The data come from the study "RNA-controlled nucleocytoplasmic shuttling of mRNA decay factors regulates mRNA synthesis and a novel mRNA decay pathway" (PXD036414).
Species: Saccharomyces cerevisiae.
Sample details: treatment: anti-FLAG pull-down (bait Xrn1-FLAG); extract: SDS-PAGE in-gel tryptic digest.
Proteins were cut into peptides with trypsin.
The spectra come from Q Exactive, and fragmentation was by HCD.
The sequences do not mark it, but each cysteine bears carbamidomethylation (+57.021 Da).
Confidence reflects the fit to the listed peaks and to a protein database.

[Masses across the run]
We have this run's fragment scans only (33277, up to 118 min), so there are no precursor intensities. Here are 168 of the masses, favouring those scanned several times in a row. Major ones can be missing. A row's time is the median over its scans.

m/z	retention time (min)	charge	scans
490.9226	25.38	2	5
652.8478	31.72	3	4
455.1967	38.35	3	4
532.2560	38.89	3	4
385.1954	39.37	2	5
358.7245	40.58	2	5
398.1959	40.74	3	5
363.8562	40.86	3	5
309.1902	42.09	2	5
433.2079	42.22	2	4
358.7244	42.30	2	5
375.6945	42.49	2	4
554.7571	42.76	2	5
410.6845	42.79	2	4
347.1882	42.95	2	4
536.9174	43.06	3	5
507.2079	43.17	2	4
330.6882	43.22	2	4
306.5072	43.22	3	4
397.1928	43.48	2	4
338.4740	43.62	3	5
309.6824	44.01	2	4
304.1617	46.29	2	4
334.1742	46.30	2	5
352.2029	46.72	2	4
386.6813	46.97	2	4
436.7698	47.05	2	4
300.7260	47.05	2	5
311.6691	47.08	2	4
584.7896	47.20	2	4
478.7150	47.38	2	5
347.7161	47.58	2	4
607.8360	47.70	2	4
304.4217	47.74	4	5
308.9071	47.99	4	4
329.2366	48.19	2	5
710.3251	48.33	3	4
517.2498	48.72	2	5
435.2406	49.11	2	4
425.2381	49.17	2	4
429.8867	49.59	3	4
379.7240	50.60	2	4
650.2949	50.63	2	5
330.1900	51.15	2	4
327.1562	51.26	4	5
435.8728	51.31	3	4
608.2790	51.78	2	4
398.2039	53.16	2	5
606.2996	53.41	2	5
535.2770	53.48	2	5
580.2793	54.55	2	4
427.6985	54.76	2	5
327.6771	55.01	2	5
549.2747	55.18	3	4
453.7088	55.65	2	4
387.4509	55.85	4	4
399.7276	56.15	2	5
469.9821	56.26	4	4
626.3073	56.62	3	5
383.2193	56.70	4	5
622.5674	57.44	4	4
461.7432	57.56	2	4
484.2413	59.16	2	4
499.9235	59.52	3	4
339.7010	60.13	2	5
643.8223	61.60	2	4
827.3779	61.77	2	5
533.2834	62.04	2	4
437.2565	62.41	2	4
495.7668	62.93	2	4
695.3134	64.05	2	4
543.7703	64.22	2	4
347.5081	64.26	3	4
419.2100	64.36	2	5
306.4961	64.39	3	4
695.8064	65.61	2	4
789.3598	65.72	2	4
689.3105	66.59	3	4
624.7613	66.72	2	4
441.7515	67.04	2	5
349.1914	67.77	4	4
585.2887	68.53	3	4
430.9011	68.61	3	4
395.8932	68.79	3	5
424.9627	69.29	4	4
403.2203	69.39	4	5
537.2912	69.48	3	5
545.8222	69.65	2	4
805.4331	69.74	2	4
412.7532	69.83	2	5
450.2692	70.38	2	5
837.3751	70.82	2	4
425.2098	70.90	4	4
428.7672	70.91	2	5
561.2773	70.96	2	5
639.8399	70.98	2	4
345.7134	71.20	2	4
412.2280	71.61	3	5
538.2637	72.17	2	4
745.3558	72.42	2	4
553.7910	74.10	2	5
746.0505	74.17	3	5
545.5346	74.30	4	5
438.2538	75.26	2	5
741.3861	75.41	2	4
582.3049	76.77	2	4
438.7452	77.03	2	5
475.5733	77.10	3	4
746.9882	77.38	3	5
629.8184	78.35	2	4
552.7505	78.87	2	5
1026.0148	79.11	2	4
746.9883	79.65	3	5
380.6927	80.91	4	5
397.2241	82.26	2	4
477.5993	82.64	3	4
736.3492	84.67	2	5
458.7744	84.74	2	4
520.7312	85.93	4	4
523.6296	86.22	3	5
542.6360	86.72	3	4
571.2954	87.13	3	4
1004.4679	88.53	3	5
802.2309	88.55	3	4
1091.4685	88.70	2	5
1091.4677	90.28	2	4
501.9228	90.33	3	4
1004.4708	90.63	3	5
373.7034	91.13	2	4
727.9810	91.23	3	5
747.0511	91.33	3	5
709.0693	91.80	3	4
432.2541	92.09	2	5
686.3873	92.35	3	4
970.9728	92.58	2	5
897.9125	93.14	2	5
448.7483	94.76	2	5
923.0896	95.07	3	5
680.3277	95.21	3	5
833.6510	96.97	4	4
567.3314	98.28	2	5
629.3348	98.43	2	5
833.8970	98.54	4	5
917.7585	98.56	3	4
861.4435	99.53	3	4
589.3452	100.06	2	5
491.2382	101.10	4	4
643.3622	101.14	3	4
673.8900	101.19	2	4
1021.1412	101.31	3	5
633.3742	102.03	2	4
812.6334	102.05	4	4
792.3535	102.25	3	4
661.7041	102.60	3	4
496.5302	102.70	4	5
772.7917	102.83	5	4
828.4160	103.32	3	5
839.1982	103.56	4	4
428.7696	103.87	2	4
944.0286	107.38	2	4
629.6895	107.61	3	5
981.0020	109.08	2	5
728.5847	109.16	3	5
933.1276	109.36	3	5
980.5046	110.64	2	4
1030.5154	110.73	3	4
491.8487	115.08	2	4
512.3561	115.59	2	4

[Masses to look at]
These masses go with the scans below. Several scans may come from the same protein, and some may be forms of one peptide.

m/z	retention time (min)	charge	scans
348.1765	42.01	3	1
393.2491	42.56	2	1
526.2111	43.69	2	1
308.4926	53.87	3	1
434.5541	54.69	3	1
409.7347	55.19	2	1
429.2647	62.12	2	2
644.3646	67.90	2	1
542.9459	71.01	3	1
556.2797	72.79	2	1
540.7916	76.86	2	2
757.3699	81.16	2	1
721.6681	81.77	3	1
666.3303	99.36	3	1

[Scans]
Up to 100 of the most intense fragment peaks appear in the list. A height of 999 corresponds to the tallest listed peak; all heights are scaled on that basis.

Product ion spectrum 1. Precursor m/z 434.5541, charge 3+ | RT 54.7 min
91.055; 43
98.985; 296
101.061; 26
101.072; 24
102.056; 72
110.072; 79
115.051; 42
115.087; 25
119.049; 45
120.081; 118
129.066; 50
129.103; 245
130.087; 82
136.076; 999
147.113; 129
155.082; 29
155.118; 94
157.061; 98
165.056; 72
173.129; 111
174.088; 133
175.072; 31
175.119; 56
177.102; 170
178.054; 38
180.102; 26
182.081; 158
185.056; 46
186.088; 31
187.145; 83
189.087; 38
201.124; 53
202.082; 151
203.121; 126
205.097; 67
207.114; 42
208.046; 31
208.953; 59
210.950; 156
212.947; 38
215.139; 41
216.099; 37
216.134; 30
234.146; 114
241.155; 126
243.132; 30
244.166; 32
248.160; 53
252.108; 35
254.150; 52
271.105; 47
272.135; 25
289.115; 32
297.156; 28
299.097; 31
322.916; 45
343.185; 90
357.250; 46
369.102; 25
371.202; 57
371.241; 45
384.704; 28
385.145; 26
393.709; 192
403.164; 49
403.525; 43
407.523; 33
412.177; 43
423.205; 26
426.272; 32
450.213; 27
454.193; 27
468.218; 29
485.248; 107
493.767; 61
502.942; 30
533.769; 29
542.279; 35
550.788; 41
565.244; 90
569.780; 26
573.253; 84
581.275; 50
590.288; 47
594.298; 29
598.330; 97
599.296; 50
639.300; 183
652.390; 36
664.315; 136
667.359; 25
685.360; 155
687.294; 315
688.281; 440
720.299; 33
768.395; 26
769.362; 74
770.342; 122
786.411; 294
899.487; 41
Candidate sequences:
1) NSNSITSLNHSK (99%)
Protein: NET1-associated nuclear protein 1 (NAN1, Q02931)
Fragment matches:
immonium H	110.072
y1-H2O	129.103
y1-NH3	130.087
y1	147.113
a2	174.088
y3-H2O^2+	177.102
b2-NH3	185.056
b2	202.082
y2-H2O	216.134
y2	234.146
y4^2+	243.132
internal SNS-H2O	271.105
internal SNS	289.115
b3-NH3	299.097
y6^2+	343.185
y3	371.202
y7-H2O^2+	384.704
b4-H2O	385.145
y7^2+	393.709
y4-NH3	468.218
y4	485.248
y9^2+	493.767
y10-NH3^2+	542.279
y10^2+	550.788
y11^2+	594.298
y5	598.330
y6-H2O	667.359
y6	685.360
b7-NH3	687.294
y7-H2O	768.395
y7	786.411
y8	899.487

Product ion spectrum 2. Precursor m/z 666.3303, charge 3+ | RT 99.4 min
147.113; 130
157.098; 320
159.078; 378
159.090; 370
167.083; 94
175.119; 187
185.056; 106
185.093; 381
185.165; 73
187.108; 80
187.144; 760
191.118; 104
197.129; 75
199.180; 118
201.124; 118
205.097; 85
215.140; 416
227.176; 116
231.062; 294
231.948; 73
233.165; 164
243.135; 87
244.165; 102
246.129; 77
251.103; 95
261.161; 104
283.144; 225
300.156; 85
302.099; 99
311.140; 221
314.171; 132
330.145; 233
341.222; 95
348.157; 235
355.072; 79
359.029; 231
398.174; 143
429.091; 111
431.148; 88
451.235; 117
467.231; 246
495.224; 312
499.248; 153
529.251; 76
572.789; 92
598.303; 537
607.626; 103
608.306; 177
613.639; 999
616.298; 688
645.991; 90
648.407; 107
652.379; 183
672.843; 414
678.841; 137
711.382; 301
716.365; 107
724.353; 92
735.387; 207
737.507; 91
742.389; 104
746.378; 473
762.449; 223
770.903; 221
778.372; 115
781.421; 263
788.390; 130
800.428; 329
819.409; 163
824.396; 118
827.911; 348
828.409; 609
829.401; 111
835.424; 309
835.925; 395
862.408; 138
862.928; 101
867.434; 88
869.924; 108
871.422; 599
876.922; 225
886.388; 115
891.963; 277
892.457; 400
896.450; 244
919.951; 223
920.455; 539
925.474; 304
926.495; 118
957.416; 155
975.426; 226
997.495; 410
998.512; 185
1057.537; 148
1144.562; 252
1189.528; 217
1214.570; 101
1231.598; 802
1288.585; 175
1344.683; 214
Candidate sequences:
1) SAPSYFISFTDETTKFR (99%)
Protein: Transposon Ty1-PR1 Gag-Pol polyprotein (TY1B-PR1, P0C2I9) (or a close relative)
Fragment matches:
b2	159.078
y1	175.119
internal PSY-H2O	330.145
internal PSY	348.157
internal SYF	398.174
internal PSYF	495.224
y8^2+	499.248
y9^2+	572.789
internal PSYFI	608.306
y15^3+	613.639
y10^2+	616.298
y5	652.379
y11^2+	672.843
y12^2+	746.378
y6	781.421
y13^2+	827.911
y13^2+ M+1	828.409
b15-H2O^2+	829.401
y14^2+	871.422
y7	896.450
y15^2+	919.951
y8	997.495
y9	1144.562
y10-NH3	1214.570
y10	1231.598
y11	1344.683

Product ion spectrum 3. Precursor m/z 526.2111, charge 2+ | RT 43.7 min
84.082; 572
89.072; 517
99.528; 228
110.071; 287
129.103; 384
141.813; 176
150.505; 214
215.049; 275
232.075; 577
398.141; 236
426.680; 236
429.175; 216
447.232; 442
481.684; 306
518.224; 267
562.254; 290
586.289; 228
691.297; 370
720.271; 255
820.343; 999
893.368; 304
Candidate sequences:
1) ACEEDSANR (99%)
Protein: rDNA transcriptional regulator POL5 (POL5, P39985)
Fragment matches:
b2	232.075
y4	447.232
y8-H2O^2+	481.684
y5	562.254
y6	691.297
y7	820.343

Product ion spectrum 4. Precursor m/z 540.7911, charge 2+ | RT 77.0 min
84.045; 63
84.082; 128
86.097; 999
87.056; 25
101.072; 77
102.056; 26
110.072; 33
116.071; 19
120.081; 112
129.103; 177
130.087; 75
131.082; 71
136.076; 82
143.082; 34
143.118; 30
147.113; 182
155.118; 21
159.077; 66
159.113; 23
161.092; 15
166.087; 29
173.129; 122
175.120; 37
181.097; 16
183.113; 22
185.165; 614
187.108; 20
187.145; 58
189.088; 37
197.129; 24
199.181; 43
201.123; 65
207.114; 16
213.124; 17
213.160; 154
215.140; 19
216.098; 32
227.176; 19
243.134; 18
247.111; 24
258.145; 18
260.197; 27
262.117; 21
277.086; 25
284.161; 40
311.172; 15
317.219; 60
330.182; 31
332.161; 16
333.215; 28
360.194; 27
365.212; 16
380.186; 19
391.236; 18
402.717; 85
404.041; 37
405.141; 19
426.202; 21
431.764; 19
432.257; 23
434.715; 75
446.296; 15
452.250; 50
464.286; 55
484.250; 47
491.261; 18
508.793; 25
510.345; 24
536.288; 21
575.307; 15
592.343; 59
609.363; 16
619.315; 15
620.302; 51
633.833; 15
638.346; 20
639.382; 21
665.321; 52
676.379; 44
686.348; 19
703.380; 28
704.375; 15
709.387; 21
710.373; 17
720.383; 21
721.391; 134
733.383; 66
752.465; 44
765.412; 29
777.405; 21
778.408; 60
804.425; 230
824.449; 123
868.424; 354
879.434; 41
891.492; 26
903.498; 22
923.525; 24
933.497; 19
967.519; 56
Candidate sequences:
1) LVM(ox)EQFGIK (99%)
Protein: ATP-dependent RNA helicase DBP9 (DBP9, Q06218)
Fragment matches:
immonium E-H2O	84.045
immonium K-NH3	84.082
immonium L/I	86.097
immonium Q	101.072
immonium E	102.056
immonium F	120.081
y1-H2O	129.103
y1-NH3	130.087
y1	147.113
a2	185.165
b2	213.160
internal VM(ox)	247.111
y2	260.197
internal M(ox)E	277.086
y3	317.219
b3	360.194
y7-CH4SO^2+	402.717
internal M(ox)EQ	405.141
y7-NH3^2+	426.202
y7^2+	434.715
y8-CH4SO^2+	452.250
y4	464.286
y8^2+	484.250
p-CH4SO^2+	508.793
y5	592.343
y6-H2O	703.380
y6	721.391
y7-CH4SO	804.425
y7	868.424
y8-CH4SO	903.498

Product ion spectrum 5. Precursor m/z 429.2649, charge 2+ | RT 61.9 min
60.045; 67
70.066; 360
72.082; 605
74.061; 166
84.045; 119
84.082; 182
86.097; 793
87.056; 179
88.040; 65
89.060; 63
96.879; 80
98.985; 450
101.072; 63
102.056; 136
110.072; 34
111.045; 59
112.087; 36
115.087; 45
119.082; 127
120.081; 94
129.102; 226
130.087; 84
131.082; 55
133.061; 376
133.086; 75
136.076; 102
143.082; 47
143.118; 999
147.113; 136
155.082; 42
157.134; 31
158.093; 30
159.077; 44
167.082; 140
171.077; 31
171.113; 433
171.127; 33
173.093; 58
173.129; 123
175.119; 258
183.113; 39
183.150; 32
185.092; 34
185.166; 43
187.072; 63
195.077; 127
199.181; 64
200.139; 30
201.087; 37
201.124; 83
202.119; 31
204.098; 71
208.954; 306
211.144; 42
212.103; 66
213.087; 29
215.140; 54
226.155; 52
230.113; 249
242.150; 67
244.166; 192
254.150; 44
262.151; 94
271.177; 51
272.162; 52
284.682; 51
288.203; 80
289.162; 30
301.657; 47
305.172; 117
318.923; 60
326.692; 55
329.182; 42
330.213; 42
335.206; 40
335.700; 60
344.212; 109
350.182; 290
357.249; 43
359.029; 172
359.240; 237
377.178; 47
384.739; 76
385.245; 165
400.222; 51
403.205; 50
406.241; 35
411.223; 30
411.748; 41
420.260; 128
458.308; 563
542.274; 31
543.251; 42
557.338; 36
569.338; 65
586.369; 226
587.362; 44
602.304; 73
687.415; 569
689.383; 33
Candidate sequences:
1) AVTQVAIR (99%)
Protein: ATP-dependent RNA helicase DBP9 (DBP9, Q06218)
Fragment matches:
immonium V	72.082
immonium T	74.061
immonium Q-NH3	84.045
immonium L/I	86.097
immonium Q	101.072
immonium R-NH3	112.087
a2	143.118
y1-NH3	158.093
b2	171.113
internal VT-CO	173.129
y1	175.119
internal VT-H2O	183.113
internal VT	201.124
internal TQ-CO	202.119
internal TQ-H2O	212.103
internal TQ	230.113
a3	244.166
b3-H2O	254.150
y2-NH3	271.177
b3	272.162
y2	288.203
internal VTQ	329.182
y6-H2O^2+	335.206
y6-NH3^2+	335.700
y6^2+	344.212
y3	359.240
y7-H2O^2+	384.739
b4	400.222
p-H2O^2+	420.260
y4	458.308
y5-NH3	569.338
y5	586.369
y6	687.415

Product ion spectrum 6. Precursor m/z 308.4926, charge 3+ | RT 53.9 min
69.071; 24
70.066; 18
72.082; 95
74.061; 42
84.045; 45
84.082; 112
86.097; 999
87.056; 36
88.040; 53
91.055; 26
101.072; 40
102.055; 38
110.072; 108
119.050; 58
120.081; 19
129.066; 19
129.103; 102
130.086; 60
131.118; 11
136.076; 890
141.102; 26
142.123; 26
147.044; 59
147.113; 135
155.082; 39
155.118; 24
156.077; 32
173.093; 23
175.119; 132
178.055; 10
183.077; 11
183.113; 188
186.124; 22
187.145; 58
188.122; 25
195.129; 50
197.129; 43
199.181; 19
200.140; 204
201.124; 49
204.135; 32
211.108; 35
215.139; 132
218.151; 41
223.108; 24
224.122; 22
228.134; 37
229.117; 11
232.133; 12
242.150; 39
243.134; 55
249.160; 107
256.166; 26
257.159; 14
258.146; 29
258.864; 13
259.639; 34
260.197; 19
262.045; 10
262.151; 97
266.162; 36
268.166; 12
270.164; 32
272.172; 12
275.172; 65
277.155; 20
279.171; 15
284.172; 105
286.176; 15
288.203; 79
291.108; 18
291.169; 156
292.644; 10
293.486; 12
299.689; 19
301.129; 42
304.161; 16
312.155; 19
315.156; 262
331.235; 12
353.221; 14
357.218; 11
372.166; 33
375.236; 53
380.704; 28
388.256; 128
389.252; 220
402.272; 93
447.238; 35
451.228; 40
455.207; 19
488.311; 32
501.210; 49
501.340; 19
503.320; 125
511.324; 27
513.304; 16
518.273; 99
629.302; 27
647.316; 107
Candidate sequences:
1) YIEAYHK (99%)
Protein: Transposon Ty1-PR1 Gag-Pol polyprotein (TY1B-PR1, P0C2I9) (or a close relative)
Fragment matches:
y1^2+	74.061
immonium E-H2O	84.045
immonium K-NH3	84.082
immonium L/I	86.097
immonium E	102.055
immonium H	110.072
y1-H2O	129.103
y1-NH3	130.086
immonium Y	136.076
y1	147.113
internal IE-CO	215.139
y3^2+	224.122
internal IE	243.134
a2	249.160
y4^2+	259.639
y2-H2O	266.162
b2	277.155
y2	284.172
internal YH	301.129
y5-H2O^2+	315.156
internal AYH	372.166
y6^2+	380.704
y3	447.238
internal EAYH	501.210
y4	518.273
y5-H2O	629.302
y5	647.316

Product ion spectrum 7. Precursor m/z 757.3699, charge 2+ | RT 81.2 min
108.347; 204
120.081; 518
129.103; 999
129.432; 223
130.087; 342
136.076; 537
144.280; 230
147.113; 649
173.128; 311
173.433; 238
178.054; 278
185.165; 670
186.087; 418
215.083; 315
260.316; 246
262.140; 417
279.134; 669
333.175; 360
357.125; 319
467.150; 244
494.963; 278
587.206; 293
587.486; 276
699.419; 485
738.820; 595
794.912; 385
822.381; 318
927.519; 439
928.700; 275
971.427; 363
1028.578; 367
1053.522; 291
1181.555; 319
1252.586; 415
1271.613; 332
Candidate sequences:
1) CVN(-nh3)ETLDRPLADK (75%)
Protein: rDNA transcriptional regulator POL5 (POL5, P39985), if the peptide is right
Fragment matches:
y1-H2O	129.103
y1-NH3	130.087
y1	147.113
y2	262.140
y3	333.175
b3	357.125
b5	587.206
y6	699.419
y8	927.519
b8	971.427
y9	1028.578
b10	1181.555
b11	1252.586

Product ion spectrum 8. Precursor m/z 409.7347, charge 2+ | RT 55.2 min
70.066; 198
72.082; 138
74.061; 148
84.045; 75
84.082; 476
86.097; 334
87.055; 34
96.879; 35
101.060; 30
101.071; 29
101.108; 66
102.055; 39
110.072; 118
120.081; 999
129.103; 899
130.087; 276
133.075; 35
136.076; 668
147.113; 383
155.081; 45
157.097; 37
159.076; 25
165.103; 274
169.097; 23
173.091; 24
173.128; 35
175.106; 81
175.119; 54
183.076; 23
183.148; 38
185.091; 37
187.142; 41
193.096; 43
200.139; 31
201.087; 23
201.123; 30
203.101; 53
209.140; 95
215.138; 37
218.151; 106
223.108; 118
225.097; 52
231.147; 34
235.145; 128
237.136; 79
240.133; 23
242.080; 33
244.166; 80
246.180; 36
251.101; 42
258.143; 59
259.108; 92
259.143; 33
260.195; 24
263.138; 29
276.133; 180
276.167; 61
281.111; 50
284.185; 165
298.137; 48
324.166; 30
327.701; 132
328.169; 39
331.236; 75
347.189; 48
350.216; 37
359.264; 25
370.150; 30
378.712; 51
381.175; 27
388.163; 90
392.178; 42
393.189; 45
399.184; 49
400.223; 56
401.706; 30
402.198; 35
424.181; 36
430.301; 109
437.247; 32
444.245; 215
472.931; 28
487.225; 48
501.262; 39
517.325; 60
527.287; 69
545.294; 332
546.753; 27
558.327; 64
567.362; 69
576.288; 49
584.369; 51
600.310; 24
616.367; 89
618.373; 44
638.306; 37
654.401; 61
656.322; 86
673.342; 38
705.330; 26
Candidate sequences:
1) EATSALVK (99%)
Protein: rDNA transcriptional regulator POL5 (POL5, P39985)
Fragment matches:
immonium V	72.082
immonium T	74.061
immonium E-H2O	84.045
immonium K-NH3	84.082
immonium L/I	86.097
immonium K	101.108
a1	102.055
y1-H2O	129.103
y1-NH3	130.087
y1	147.113
a2	173.091
b2-H2O	183.076
b2	201.087
y2	246.180
y3	359.264
y4	430.301
y5	517.325
y6	618.373

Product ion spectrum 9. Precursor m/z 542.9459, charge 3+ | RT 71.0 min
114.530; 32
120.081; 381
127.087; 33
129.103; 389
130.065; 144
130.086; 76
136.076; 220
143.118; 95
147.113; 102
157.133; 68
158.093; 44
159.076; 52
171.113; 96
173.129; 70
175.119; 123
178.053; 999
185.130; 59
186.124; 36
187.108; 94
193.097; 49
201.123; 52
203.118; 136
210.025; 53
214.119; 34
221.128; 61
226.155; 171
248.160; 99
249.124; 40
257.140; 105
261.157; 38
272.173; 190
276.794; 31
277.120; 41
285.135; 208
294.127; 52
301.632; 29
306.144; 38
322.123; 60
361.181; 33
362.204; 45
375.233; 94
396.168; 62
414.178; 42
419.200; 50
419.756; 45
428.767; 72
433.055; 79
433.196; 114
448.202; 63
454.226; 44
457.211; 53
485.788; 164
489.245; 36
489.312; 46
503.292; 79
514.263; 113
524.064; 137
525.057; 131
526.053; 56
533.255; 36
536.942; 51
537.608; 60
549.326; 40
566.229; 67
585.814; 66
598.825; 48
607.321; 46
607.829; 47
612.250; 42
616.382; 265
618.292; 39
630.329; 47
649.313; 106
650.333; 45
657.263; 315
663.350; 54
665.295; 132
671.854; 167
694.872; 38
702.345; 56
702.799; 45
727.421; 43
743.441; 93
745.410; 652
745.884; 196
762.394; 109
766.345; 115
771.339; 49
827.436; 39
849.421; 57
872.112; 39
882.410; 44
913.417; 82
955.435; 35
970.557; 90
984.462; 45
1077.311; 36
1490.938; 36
Candidate sequences:
1) HFEENPKELQSLR (99%)
Protein: ATP-dependent RNA helicase DBP9 (DBP9, Q06218)
Fragment matches:
immonium F	120.081
y1-NH3	158.093
y1	175.119
a2	257.140
b2	285.135
y3	375.233
b3-H2O	396.168
b3	414.178
b7-NH3^2+	433.196
y8^2+	485.788
y4	503.292
p-H2O^3+	536.942
y10-NH3^2+	598.825
y10^2+	607.321
y5	616.382
b10-NH3^2+	618.292
b5	657.263
y11-NH3^2+	663.350
y11^2+	671.854
y6-H2O	727.421
y6	745.410
b7	882.410
y8	970.557

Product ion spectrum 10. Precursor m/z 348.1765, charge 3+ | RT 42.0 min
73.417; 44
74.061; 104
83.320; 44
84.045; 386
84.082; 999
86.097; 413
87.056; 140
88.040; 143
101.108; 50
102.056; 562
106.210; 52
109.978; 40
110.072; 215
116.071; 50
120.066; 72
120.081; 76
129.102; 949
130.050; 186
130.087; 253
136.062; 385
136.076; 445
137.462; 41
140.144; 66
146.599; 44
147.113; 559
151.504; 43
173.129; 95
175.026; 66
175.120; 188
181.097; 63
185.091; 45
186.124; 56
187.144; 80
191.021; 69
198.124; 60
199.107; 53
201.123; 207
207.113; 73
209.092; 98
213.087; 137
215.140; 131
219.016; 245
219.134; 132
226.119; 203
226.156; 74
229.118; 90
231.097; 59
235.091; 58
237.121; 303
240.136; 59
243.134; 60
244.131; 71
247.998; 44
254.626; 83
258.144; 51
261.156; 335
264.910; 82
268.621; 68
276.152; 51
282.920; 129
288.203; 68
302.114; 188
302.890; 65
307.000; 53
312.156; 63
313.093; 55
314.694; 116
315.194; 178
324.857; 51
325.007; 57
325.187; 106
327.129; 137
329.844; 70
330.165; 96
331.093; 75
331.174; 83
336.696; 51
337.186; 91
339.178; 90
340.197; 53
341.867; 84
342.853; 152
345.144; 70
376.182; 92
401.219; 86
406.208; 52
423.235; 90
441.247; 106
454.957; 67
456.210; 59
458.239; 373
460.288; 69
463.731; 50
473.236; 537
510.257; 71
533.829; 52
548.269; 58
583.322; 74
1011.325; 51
Candidate sequences:
1) NKPTEPDNK (90%)
Protein: Transposon Ty1-PR1 Gag-Pol polyprotein (TY1B-PR1, P0C2I9) (or a close relative)
Fragment matches:
y1^2+	74.061
immonium E-H2O	84.045
immonium K-NH3	84.082
a1	87.056
immonium D	88.040
immonium K	101.108
immonium E	102.056
y1-H2O	129.102
y1-NH3	130.087
y1	147.113
b2-NH3	226.119
y4^2+	237.121
y2-NH3	244.131
y2	261.156
internal PDN	327.129
b3	340.197
y3	376.182
b4-H2O	423.235
b4	441.247
y4-NH3	456.210
y4	473.236

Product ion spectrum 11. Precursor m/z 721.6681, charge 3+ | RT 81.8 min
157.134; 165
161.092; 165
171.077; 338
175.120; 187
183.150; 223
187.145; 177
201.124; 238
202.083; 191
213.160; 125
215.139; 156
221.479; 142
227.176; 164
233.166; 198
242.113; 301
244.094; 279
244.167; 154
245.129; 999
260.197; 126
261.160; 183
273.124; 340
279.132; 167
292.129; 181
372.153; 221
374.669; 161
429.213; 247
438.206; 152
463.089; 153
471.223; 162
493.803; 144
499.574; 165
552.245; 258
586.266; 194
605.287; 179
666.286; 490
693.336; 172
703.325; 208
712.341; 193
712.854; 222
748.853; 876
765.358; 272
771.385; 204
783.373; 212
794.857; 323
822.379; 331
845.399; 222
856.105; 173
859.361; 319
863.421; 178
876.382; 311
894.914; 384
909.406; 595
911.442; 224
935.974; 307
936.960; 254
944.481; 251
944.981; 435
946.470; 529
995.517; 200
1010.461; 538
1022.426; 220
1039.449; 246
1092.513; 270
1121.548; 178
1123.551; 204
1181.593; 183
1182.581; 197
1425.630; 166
Candidate sequences:
1) NEQVNYQYLTSGVNNSM(ox)GK picked at isotope +1 (99%)
Protein: NET1-associated nuclear protein 1 (NAN1, Q02931)
Fragment matches:
b2	244.094
b3	372.153
y7-NH3^2+	374.669
y4	438.206
b4	471.223
y5	552.245
y6	666.286
y7	765.358
y8	822.379
b7-NH3	859.361
b7	876.382
y9	909.406
y10	1010.461
b8-NH3	1022.426
b8	1039.449
y11	1123.551

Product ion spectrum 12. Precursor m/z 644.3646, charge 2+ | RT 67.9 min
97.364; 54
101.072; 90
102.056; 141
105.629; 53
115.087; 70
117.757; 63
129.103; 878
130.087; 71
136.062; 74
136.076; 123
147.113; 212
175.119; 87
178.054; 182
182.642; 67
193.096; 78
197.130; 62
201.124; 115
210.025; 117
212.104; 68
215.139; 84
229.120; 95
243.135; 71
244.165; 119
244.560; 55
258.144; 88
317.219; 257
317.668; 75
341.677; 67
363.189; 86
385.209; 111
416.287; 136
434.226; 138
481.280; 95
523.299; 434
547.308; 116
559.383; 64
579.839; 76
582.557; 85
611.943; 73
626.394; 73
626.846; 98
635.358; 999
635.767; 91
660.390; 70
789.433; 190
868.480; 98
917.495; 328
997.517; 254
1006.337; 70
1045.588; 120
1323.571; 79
Candidate sequences:
1) ELKQELLASEK (99%)
Protein: ATP-dependent RNA helicase DBP9 (DBP9, Q06218)
Fragment matches:
immonium Q	101.072
a1	102.056
y1-H2O	129.103
y1-NH3	130.087
y1	147.113
a2	215.139
b2	243.135
y2-H2O	258.144
y3	363.189
y4	434.226
b4-H2O	481.280
y9^2+	523.299
y5	547.308
y10^2+	579.839
p-H2O^2+	635.358
y6	660.390
y7	789.433
y8	917.495
y9	1045.588

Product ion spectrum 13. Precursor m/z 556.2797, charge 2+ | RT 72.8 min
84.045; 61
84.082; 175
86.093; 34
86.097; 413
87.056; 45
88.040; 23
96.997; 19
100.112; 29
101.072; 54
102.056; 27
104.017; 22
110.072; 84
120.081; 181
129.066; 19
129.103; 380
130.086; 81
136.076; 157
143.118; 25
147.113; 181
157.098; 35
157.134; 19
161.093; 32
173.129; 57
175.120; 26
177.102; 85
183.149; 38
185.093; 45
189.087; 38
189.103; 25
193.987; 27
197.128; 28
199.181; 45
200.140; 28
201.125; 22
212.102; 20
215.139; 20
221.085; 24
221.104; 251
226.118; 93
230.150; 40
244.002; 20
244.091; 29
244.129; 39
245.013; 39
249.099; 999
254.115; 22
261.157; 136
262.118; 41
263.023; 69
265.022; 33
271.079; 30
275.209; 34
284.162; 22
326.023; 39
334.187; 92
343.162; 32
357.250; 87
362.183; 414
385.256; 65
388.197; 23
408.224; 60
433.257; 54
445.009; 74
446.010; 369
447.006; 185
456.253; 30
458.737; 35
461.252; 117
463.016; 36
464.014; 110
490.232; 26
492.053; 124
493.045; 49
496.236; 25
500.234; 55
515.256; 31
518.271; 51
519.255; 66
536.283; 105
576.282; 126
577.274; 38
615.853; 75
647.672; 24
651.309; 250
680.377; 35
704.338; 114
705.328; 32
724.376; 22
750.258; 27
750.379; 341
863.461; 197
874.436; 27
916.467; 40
Candidate sequences:
1) (pyro)-QHIVDQFNK (99%)
Protein: ATP-dependent RNA helicase DBP9 (DBP9, Q06218)
Fragment matches:
a1	84.045
immonium K-NH3	84.082
immonium L/I	86.097
immonium N	87.056
immonium D	88.040
immonium Q	101.072
immonium H	110.072
immonium F	120.081
y1-H2O	129.103
y1-NH3	130.086
y1	147.113
a2	221.104
internal DQ	244.091
y2-NH3	244.129
b2	249.099
y2	261.157
internal FN	262.118
a3	334.187
internal VDQ	343.162
b3	362.183
y3	408.224
a4	433.257
b4	461.252
internal VDQF	490.232
y4-H2O	518.271
y4-NH3	519.255
y4	536.283
b5	576.282
y5	651.309
b6	704.338
y6	750.379
y7	863.461

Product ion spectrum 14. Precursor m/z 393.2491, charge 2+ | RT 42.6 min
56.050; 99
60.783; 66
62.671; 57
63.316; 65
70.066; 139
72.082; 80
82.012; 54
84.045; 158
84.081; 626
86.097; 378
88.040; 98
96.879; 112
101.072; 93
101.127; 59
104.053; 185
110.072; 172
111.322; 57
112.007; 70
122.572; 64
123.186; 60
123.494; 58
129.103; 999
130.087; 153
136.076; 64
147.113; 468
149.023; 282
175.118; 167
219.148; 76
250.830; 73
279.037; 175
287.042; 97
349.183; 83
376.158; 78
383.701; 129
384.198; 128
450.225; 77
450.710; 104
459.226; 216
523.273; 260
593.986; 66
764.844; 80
Candidate sequences: unknown

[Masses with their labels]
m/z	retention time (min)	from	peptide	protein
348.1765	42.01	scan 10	NKPTEPDNK	TY1B-PR1 (or a close relative)
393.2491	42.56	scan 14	unknown	-
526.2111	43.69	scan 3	ACEEDSANR	POL5
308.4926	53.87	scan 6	YIEAYHK	TY1B-PR1 (or a close relative)
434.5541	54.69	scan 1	NSNSITSLNHSK	NAN1
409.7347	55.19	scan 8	EATSALVK	POL5
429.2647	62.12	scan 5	AVTQVAIR	DBP9
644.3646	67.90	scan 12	ELKQELLASEK	DBP9
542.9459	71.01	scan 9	HFEENPKELQSLR	DBP9
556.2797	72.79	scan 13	(pyro)-QHIVDQFNK	DBP9
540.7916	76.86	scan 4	LVM(ox)EQFGIK	DBP9
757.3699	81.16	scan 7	CVN(-nh3)ETLDRPLADK (uncertain)	POL5, if the peptide is right
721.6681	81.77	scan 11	NEQVNYQYLTSGVNNSM(ox)GK picked at isotope +1	NAN1
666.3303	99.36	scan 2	SAPSYFISFTDETTKFR	TY1B-PR1 (or a close relative)

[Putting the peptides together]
- Scans 1 and 11: 2 peptides of NET1-associated nuclear protein 1 (NAN1, Q02931). These scans cover residues 410-421 and 465-483 of its 896 residues.
- Scans 2, 6 and 10: 3 peptides of Transposon Ty1-PR1 Gag-Pol polyprotein (TY1B-PR1, P0C2I9). These scans cover residues 682-698, 1250-1256 and 1596-1604 of its 1755 residues. Each could also come from a close relative.
- Scans 3 and 8: 2 peptides of rDNA transcriptional regulator POL5 (POL5, P39985). These scans cover residues 406-414 and 758-765 of its 1022 residues. Scan 7 may belong here too.
- Scans 4, 5, 9, 12 and 13: 5 peptides of ATP-dependent RNA helicase DBP9 (DBP9, Q06218). These scans cover residues 291-299, 313-321, 488-495, 501-511 and 515-527 of its 594 residues.